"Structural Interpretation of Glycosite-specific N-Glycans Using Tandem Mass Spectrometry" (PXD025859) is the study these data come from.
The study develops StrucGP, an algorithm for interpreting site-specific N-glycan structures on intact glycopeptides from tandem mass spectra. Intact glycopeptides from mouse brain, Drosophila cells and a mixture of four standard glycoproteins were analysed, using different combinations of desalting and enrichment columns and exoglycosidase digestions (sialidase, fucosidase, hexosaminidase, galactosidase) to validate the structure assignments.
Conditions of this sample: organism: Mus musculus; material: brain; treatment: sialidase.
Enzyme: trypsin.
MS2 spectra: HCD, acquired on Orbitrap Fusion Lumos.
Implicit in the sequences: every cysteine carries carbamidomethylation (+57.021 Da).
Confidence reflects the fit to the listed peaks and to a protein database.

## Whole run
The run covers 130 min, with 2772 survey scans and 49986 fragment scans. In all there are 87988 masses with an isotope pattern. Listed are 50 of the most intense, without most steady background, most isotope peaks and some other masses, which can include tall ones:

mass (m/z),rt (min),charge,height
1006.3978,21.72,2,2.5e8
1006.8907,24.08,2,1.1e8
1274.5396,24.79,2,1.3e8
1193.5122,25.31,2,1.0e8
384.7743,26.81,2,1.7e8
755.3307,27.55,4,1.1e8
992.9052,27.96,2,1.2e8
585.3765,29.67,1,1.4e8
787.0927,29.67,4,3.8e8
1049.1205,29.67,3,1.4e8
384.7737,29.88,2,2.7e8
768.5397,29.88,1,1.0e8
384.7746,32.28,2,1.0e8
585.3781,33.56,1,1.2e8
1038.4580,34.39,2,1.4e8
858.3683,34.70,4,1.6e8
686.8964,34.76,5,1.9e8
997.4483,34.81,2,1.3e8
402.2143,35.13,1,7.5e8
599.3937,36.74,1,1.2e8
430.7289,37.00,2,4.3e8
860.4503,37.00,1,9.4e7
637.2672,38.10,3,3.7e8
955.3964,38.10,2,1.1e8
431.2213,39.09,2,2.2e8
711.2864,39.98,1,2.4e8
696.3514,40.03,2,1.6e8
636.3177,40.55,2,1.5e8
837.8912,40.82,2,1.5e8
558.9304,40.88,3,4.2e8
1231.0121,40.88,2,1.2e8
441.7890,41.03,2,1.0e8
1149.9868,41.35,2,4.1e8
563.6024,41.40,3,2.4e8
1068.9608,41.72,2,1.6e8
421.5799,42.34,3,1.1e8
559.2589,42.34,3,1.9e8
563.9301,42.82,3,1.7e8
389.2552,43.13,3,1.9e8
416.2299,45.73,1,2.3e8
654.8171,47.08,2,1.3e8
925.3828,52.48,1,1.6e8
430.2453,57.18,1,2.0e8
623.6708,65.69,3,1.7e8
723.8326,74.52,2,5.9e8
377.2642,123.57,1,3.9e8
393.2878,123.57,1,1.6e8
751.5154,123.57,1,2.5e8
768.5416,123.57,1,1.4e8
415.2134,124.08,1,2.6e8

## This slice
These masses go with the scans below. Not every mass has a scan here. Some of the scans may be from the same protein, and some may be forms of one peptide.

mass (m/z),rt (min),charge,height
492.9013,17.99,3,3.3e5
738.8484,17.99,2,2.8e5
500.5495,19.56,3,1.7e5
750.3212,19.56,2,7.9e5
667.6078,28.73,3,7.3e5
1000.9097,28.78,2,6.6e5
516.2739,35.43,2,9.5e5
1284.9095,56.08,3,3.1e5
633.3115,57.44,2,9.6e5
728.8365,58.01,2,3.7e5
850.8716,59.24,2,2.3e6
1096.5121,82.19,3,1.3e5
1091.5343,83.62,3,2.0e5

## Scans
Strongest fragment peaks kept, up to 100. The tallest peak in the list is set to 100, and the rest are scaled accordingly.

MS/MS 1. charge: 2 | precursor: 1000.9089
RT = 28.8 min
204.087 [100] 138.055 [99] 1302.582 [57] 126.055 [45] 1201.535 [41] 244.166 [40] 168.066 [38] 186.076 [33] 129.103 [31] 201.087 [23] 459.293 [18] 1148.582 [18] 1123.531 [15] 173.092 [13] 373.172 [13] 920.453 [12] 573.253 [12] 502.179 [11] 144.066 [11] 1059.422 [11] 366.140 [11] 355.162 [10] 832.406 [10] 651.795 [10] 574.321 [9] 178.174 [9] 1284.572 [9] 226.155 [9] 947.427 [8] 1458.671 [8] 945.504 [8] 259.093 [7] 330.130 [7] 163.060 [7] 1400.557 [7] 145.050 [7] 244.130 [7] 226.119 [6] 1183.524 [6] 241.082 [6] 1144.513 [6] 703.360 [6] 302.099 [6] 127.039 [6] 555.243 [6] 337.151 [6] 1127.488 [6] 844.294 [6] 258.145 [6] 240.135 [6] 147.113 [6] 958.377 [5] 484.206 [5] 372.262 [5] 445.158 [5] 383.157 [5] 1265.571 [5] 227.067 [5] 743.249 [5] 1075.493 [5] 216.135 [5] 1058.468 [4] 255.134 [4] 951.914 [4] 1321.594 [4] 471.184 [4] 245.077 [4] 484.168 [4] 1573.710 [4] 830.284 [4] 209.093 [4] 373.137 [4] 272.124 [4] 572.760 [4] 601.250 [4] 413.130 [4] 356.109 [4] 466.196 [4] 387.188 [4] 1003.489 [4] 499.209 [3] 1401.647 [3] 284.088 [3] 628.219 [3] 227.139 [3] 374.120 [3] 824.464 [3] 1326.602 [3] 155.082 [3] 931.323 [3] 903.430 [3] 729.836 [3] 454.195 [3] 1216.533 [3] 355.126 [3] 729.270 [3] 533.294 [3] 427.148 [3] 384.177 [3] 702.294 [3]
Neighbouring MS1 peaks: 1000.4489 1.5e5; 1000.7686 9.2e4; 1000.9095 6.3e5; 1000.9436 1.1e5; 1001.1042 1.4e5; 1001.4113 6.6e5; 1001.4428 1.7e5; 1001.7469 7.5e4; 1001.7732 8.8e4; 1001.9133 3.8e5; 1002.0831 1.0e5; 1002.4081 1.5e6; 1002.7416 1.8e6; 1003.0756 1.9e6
Fragment assignments:
mz,ion
147.113,y1
244.166,y2
372.262,y3
459.293,y4
574.321,y5
703.360,y6
832.406,y7
947.427,y8
1075.493,y9
1400.557,y12
201.087,b2
330.130,b3
445.158,b4
502.179,b5
601.250,b6
702.294,b7
129.103,y1-H2O
226.155,y2-H2O
227.139,y2-NH3
1058.468,y9-NH3
1144.513,y10-H3PO4
572.760,y10-H3PO4²⁺
1201.535,y11-H3PO4
1302.582,y12-H3PO4
651.795,y12-H3PO4²⁺
1401.647,y13-H3PO4
1458.671,y14-H3PO4
729.836,y14-H3PO4²⁺
1573.710,y15-H3PO4
427.148,b4-H2O
484.168,b5-H2O
173.092,a2
573.253,a6
951.914,precursor-H3PO4²⁺
240.135,int GVT-H2O
258.145,int GVT
272.124,int DGV
284.088,int EDG-H2O
302.099,int EDG
355.126,int QDE-H2O
356.109,int EED-H2O
373.137,int QDE
373.172,int DGVT
374.120,int EED
Candidate: AEEDGVTGS[Phospho]QDEEDSKPK, almost certain
Protein: Calnexin (Canx, P35564)

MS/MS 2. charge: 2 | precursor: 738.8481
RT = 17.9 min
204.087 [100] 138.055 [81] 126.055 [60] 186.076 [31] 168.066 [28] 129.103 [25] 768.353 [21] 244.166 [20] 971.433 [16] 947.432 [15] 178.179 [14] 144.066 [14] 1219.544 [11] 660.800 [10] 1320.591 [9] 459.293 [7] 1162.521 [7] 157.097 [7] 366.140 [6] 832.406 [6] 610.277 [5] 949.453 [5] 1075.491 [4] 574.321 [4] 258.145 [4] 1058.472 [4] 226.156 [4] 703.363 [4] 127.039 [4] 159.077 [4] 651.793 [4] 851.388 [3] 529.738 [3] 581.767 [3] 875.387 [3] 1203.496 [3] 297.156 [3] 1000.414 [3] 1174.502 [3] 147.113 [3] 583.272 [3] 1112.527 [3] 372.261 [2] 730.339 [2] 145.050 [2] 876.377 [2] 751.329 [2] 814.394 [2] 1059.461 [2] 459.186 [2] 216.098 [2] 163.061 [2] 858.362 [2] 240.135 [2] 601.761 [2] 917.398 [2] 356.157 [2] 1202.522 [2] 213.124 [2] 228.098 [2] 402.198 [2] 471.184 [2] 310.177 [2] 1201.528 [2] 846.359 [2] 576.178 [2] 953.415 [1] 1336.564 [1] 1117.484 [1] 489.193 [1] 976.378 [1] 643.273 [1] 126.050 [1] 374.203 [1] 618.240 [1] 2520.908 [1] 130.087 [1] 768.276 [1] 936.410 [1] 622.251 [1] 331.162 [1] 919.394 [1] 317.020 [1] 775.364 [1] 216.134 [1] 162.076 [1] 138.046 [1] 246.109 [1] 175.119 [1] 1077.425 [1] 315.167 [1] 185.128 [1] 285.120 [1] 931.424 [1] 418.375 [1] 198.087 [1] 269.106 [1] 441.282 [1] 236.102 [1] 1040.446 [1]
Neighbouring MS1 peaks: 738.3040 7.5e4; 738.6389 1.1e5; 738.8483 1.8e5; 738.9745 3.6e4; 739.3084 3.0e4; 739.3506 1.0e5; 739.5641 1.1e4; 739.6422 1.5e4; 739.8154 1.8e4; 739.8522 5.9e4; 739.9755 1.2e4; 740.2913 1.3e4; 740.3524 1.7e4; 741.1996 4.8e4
Relative to scan 1, this peptide measures about 524.12 Da lighter. Shared peaks include that scan's y2, y3, y4, y5, y6, y7, y8 and y9.
Fragment assignments:
mz,ion
147.113,y1
244.166,y2
372.261,y3
459.293,y4
574.321,y5
703.363,y6
832.406,y7
947.432,y8
1075.491,y9
1162.521,y10
581.767,y10²⁺
1219.544,y11
610.277,y11²⁺
1320.591,y12
660.800,y12²⁺
157.097,b2
258.145,b3
315.167,b4
402.198,b5
130.087,y1-NH3
226.156,y2-H2O
441.282,y4-H2O
814.394,y7-H2O
1058.472,y9-NH3
529.738,y9-NH3²⁺
1201.528,y11-H2O
1202.522,y11-NH3
601.761,y11-NH3²⁺
651.793,y12-H2O²⁺
240.135,b3-H2O
297.156,b4-H2O
129.103,a2
374.203,a5
730.339,precursor-NH3²⁺
228.098,int TGS-H2O
246.109,int TGS
331.162,int DSK
Candidate: GVTGSQDEEDSKPK, almost certain
Protein: Calnexin (Canx, P35564)

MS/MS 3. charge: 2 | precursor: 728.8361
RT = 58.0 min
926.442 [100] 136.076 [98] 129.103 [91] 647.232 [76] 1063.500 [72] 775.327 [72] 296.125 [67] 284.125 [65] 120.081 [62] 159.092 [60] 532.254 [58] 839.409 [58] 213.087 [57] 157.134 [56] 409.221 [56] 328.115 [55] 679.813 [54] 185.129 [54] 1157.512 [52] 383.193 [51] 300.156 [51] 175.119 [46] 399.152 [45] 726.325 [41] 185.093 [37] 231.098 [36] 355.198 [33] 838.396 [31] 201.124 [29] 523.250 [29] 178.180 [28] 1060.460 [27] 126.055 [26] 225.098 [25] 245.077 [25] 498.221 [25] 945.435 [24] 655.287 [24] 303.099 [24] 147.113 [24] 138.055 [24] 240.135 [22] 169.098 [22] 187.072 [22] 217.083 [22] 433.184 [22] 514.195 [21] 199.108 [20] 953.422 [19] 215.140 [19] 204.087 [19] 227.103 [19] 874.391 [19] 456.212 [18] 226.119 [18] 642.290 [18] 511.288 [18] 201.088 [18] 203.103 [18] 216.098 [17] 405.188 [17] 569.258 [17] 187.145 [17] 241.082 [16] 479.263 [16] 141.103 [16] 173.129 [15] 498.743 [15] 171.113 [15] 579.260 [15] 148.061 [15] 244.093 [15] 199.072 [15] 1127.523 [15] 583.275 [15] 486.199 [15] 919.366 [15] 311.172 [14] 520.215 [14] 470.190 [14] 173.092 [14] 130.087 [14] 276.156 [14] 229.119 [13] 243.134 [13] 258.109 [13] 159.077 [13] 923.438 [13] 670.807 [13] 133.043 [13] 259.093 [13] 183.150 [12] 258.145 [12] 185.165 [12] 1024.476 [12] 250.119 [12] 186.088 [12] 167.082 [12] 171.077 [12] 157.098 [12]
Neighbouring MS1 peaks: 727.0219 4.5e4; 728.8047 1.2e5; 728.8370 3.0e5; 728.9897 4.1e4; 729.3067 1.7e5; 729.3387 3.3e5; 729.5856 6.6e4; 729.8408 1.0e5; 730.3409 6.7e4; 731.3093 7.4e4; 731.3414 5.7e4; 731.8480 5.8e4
Fragment assignments:
mz,ion
647.232,y5
775.327,y6
874.391,y7
945.435,y8
1060.460,y9
1157.512,y10
579.260,y10²⁺
185.129,b2
300.156,b3
583.275,b6
157.134,a2
159.092,imm W
Candidate: IADPDAVKPDDWD, almost certain
Protein: Calnexin (Canx, P35564)

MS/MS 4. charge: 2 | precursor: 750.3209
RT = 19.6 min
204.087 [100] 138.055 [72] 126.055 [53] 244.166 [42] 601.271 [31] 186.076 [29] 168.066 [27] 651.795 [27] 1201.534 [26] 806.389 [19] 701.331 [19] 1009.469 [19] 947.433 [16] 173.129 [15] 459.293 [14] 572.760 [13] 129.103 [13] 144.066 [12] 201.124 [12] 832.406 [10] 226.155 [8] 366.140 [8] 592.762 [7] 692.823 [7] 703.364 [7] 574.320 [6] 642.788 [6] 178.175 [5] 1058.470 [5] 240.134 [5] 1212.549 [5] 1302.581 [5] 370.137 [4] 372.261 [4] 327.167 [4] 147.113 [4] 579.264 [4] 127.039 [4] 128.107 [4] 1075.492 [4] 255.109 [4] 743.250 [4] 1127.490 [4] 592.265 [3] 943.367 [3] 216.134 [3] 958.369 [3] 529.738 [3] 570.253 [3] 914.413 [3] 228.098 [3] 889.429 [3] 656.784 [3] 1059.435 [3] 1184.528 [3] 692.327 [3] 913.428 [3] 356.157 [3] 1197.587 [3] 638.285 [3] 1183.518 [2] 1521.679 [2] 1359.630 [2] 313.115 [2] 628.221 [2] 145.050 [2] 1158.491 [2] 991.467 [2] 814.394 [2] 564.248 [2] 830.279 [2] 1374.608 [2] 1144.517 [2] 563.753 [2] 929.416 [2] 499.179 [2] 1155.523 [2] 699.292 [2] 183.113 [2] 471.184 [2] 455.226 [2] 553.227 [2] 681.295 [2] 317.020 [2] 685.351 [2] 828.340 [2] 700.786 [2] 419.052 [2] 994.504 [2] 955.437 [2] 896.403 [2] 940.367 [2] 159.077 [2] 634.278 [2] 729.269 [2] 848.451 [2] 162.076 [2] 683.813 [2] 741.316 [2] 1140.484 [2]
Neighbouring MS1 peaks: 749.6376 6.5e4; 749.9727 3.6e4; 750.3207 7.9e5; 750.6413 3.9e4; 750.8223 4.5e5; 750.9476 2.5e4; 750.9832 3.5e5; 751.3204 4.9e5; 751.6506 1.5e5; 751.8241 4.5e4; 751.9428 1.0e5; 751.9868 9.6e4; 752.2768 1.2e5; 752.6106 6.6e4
Against scan 1, the neutral mass is about 501.18 Da lighter. The peaks in common include scan 1's y2, y3, y4, y5, y6, y7, y8 and y9. Moved by the same mass: that scan's b7 to 201.124 (b2 here).
Fragment assignments:
mz,ion
147.113,y1
244.166,y2
372.261,y3
459.293,y4
574.320,y5
703.364,y6
832.406,y7
947.433,y8
1075.492,y9
700.786,y12²⁺
201.124,b2
129.103,y1-H2O
226.155,y2-H2O
685.351,y6-H2O
814.394,y7-H2O
929.416,y8-H2O
1058.470,y9-NH3
529.738,y9-NH3²⁺
1144.517,y10-H3PO4
572.760,y10-H3PO4²⁺
1201.534,y11-H3PO4
601.271,y11-H3PO4²⁺
1302.581,y12-H3PO4
651.795,y12-H3PO4²⁺
183.113,b2-H2O
240.134,b3-H2O
327.167,b4-H3PO4
455.226,b5-H3PO4
570.253,b6-H3PO4
699.292,b7-H3PO4
828.340,b8-H3PO4
943.367,b9-H3PO4
1158.491,b11-H3PO4
173.129,a2
701.331,precursor-H3PO4²⁺
741.316,precursor-H2O²⁺
Candidate: VTGS[Phospho]QDEEDSKPK, almost certain
Protein: Calnexin (Canx, P35564)

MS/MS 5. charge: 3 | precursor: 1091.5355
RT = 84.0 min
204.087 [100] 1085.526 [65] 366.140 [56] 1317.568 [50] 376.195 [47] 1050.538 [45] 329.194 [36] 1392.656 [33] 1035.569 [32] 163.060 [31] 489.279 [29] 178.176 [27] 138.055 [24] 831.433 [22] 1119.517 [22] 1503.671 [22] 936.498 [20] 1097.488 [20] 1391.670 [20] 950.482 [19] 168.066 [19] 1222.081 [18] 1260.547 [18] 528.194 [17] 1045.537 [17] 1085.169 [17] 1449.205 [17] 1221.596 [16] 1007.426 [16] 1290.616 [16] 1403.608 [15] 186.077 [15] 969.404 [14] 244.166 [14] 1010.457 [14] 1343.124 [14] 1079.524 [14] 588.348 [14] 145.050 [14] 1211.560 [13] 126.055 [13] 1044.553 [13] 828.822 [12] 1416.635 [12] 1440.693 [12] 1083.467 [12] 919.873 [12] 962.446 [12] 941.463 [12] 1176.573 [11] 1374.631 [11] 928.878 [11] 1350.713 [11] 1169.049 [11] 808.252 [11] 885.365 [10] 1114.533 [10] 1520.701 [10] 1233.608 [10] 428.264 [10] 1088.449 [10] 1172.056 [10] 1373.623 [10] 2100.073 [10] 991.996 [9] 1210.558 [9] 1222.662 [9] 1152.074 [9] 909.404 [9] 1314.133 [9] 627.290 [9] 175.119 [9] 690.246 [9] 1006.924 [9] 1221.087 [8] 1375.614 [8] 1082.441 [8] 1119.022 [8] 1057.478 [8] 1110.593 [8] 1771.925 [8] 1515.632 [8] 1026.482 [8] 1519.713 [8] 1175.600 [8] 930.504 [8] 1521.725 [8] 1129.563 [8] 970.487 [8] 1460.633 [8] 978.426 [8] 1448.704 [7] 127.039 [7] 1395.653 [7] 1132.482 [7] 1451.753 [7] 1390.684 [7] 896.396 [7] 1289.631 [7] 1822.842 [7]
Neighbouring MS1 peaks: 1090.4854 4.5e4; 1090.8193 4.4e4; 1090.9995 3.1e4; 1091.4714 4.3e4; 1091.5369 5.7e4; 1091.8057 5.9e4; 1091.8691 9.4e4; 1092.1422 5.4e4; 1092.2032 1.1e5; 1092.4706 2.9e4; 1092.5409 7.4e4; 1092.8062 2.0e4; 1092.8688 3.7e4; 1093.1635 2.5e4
Fragment assignments: none made
Candidate: unassigned

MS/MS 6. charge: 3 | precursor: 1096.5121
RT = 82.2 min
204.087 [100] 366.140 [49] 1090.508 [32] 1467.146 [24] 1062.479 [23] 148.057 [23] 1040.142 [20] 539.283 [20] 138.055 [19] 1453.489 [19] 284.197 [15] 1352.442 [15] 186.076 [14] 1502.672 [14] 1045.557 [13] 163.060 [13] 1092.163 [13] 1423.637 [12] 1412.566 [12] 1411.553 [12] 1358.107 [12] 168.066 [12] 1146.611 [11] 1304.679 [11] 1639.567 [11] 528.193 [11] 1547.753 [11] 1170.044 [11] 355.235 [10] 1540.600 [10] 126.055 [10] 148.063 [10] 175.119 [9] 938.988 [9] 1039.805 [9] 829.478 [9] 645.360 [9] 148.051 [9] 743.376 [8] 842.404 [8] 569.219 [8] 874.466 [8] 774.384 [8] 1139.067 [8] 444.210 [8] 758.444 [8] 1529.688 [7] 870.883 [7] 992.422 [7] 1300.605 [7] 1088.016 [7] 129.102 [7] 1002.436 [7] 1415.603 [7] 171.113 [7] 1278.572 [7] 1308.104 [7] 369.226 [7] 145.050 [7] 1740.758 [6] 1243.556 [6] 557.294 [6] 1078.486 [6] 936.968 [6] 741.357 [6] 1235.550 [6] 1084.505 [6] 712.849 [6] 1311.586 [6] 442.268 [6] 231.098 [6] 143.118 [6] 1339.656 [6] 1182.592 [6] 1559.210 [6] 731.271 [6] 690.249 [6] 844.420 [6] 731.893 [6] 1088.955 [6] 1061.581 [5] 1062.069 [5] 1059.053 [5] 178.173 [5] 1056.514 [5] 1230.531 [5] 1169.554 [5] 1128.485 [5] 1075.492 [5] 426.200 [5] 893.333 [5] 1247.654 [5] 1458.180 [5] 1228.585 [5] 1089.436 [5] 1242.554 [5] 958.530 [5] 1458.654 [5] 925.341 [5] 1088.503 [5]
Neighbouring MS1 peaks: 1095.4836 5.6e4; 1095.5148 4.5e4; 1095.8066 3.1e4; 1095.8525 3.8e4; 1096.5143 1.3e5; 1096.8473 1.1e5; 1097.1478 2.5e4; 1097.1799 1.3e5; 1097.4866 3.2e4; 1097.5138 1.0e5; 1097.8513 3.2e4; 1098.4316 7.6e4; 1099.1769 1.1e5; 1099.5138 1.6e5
Fragment assignments:
mz,ion
175.119,y1
1300.605,y24²⁺
1358.107,y25²⁺
1423.637,y26²⁺
1467.146,y27²⁺
1502.672,y28²⁺
1559.210,y29²⁺
1039.805,y29³⁺
171.113,b2
284.197,b3
355.235,b4
442.268,b5
1078.486,b21²⁺
1170.044,y22-H2O²⁺
1458.654,y27-NH3²⁺
143.118,a2
1090.508,precursor-H2O³⁺
1040.142,y29³⁺ iso1
Candidate: AVLASMDNENM[Oxidation]HTPDIGGQGTTSEAIQ[Deamidated]DVIR, less likely; else AVLASMDNENM[Oxidation]HTPDIGGQ[Deamidated]GTTSEAIQDVIR, less likely; else AVLASMDN[Deamidated]ENM[Oxidation]HTPDIGGQGTTSEAIQDVIR, less likely; else AVLASMDNEN[Deamidated]M[Oxidation]HTPDIGGQGTTSEAIQDVIR, less likely
Same sequence; the site is what is uncertain.
Protein: Isocitrate dehydrogenase [NAD] subunit gamma, mitochondrial (IDH3G, P51553, Homo sapiens), if the peptide is right

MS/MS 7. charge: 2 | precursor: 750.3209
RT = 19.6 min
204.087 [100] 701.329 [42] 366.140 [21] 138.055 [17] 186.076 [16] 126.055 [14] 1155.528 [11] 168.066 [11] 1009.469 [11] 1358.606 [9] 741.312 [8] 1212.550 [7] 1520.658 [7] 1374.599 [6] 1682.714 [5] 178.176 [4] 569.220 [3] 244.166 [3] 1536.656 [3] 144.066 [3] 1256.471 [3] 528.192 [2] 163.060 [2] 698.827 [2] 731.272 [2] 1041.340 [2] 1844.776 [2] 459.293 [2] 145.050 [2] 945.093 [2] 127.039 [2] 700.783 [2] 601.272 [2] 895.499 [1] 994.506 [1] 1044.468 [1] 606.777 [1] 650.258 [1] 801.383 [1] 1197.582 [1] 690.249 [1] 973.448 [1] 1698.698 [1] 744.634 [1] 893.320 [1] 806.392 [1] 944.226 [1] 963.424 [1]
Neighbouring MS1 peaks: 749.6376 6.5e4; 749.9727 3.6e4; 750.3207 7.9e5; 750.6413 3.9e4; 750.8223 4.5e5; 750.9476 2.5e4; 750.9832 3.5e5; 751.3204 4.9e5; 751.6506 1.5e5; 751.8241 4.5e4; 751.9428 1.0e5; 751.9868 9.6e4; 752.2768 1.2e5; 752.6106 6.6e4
Fragment assignments: none made
Candidate: no reliable match

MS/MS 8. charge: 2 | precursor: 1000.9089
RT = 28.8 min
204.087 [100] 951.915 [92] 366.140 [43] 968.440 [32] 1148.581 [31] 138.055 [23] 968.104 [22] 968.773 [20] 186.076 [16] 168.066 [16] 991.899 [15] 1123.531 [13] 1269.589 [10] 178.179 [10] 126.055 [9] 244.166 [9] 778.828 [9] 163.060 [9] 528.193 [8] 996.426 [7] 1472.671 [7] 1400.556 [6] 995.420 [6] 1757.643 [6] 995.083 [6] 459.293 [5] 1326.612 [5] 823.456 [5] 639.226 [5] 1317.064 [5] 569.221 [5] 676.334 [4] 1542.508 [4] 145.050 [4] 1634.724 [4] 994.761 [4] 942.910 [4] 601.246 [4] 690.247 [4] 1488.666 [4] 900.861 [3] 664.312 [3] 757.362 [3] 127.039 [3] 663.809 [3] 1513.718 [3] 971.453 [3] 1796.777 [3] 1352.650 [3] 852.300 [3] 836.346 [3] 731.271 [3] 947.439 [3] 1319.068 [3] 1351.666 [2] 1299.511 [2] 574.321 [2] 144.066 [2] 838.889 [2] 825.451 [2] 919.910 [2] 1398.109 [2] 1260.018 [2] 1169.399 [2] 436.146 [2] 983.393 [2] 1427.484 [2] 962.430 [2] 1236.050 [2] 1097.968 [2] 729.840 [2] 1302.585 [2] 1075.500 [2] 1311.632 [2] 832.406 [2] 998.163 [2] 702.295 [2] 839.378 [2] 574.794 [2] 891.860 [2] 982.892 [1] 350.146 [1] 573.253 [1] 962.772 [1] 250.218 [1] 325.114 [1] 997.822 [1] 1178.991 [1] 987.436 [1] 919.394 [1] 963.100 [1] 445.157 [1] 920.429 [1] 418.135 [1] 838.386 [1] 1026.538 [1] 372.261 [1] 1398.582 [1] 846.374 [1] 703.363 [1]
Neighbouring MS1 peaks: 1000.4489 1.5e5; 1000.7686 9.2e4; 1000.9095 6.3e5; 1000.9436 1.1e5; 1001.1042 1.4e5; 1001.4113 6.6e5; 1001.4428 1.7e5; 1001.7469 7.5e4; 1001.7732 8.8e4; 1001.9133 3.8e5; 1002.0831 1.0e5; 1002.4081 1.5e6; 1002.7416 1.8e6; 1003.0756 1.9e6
The same precursor as scan 1 and at about the same time. Recurring here: scan 1's y3, y4, y5, y6, y7, y8, y9 and y12.
Fragment assignments:
mz,ion
244.166,y2
372.261,y3
459.293,y4
574.321,y5
703.363,y6
832.406,y7
947.439,y8
1075.500,y9
1299.511,y11
1400.556,y12
778.828,y14²⁺
836.346,y15²⁺
900.861,y16²⁺
445.157,b4
601.246,b6
702.295,b7
1169.399,b11
1427.484,b13
1542.508,b14
1757.643,b16
1302.585,y12-H3PO4
729.840,y14-H3PO4²⁺
891.860,y16-H2O²⁺
573.253,a6
951.915,precursor-H3PO4²⁺
991.899,precursor-H2O²⁺
Candidate: AEEDGVTGS[Phospho]QDEEDSKPK, almost certain
Protein: Calnexin (Canx, P35564)

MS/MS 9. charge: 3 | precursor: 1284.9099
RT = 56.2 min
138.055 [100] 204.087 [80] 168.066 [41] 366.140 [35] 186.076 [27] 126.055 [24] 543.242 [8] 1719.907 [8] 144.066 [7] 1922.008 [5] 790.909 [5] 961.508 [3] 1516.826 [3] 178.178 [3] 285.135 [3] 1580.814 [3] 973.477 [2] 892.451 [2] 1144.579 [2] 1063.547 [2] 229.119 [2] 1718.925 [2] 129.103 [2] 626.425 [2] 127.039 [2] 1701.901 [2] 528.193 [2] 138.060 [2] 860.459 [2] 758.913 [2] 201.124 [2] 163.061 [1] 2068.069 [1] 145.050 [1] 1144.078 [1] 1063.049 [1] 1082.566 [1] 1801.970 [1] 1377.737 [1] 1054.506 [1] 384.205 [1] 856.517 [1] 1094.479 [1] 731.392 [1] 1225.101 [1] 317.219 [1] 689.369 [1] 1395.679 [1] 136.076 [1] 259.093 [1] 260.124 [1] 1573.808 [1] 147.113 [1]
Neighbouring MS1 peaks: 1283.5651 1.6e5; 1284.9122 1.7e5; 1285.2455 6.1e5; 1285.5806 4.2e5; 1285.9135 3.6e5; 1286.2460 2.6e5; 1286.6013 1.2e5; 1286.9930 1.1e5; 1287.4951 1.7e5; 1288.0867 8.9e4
Fragment assignments:
mz,ion
147.113,y1
1377.737,y12
689.369,y12²⁺
229.119,b2
129.103,y1-H2O
201.124,a2
138.055,HexNAc fragment oxonium
144.066,HexNAc fragment oxonium
168.066,HexNAc-2H2O oxonium
186.076,HexNAc-H2O oxonium
204.087,HexNAc oxonium
366.140,HexHexNAc oxonium
528.193,Hex2HexNAc oxonium
961.508,Y1²⁺
1063.049,Y2²⁺
1144.078,Y3²⁺
1225.101,Y4²⁺
1718.925,Y0
1922.008,Y1
2068.069,Y1+Fuc
1063.547,Y2²⁺ iso1
1144.579,Y3²⁺ iso1
Candidate: DLIPPHVN[Glycan:HexNAc5Hex6Fuc1]FSHLTTK, highly likely
Protein: Sodium-dependent neutral amino acid transporter SLC6A17 (Slc6a17, Q8BJI1)

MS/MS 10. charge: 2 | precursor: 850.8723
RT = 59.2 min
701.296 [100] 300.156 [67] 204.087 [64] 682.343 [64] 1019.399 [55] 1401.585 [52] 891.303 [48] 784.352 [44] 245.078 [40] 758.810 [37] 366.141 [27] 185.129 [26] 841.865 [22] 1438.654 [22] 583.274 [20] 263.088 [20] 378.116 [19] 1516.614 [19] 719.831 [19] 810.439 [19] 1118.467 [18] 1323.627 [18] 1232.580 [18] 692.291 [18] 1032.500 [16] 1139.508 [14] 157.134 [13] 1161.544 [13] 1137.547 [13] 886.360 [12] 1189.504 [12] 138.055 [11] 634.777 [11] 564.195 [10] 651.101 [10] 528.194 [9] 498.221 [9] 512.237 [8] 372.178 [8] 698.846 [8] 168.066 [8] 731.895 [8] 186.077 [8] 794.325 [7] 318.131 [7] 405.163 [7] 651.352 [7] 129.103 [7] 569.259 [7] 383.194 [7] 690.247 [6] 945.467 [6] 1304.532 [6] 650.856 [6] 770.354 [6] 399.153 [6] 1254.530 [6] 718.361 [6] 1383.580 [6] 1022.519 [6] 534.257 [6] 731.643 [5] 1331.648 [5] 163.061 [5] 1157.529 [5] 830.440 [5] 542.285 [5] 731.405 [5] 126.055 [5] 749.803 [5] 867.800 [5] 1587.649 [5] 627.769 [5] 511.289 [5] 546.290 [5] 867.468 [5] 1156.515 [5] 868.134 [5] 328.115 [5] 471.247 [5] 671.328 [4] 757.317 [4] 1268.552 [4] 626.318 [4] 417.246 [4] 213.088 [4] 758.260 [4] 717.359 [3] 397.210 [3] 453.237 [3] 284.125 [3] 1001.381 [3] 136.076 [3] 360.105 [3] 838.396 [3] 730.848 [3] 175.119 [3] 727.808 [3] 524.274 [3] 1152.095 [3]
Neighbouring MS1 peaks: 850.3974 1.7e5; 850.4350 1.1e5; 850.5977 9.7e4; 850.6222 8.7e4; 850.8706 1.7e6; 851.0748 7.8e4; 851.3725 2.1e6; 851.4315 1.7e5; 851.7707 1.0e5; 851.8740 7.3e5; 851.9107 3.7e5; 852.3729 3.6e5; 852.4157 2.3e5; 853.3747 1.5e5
Compared with scan 3, this peptide measures about 244.07 Da heavier. Recurring here: scan 3's b2, b3 and b6. Shifted by that mass: scan 3's y5 to 891.303 (y7 here), y6 to 1019.399 (y8 here), y7 to 1118.467 (y9 here), y8 to 1189.504 (y10 here), y9 to 1304.532 (y11 here).
Fragment assignments:
mz,ion
263.088,y2
378.116,y3
564.195,y4
891.303,y7
1019.399,y8
1118.467,y9
1189.504,y10
1304.532,y11
1401.585,y12
701.296,y12²⁺
1516.614,y13
758.810,y13²⁺
1587.649,y14
794.325,y14²⁺
185.129,b2
300.156,b3
397.210,b4
512.237,b5
583.274,b6
682.343,b7
810.439,b8
1022.519,b10
1137.547,b11
1323.627,b12
1438.654,b13
719.831,b13²⁺
784.352,b14²⁺
245.078,y2-H2O
360.105,y3-H2O
1001.381,y8-H2O
1383.580,y12-H2O
692.291,y12-H2O²⁺
749.803,y13-H2O²⁺
157.134,a2
841.865,precursor-H2O²⁺
213.088,int DP
284.125,int ADP
328.115,int DPD
383.194,int PDAV
399.153,int ADPD
511.289,int PDAVK
758.260,int PDDWDE
Candidate: IADPDAVKPDDWDED, almost certain
Protein: Calnexin (Canx, P35564)

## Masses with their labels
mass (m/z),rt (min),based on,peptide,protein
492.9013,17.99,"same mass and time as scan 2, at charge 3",GVTGSQDEEDSKPK,Canx
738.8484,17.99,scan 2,GVTGSQDEEDSKPK,Canx
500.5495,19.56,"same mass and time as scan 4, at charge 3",VTGS[Phospho]QDEEDSKPK,Canx
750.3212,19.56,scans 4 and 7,VTGS[Phospho]QDEEDSKPK,Canx
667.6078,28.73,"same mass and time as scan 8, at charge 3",AEEDGVTGS[Phospho]QDEEDSKPK,Canx
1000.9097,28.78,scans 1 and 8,AEEDGVTGS[Phospho]QDEEDSKPK,Canx
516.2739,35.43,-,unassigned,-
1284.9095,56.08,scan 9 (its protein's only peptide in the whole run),DLIPPHVN[Glycan:HexNAc5Hex6Fuc1]FSHLTTK,Slc6a17 (rests on one peptide)
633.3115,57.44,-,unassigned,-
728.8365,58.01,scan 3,IADPDAVKPDDWD,Canx
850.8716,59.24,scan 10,IADPDAVKPDDWDED,Canx
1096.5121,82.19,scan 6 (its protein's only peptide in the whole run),AVLASMDNENM[Oxidation]HTPDIGGQGTTSEAIQ[Deamidated]DVIR (only a guess),"IDH3G, if the peptide is right (rests on one peptide)"
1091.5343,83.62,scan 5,unassigned,-

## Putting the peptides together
- Scans 1, 2, 3, 4, 8 and 10: 5 peptides of Calnexin (Canx, P35564). These scans cover residues 294-308 and 555-572 of its 591 residues.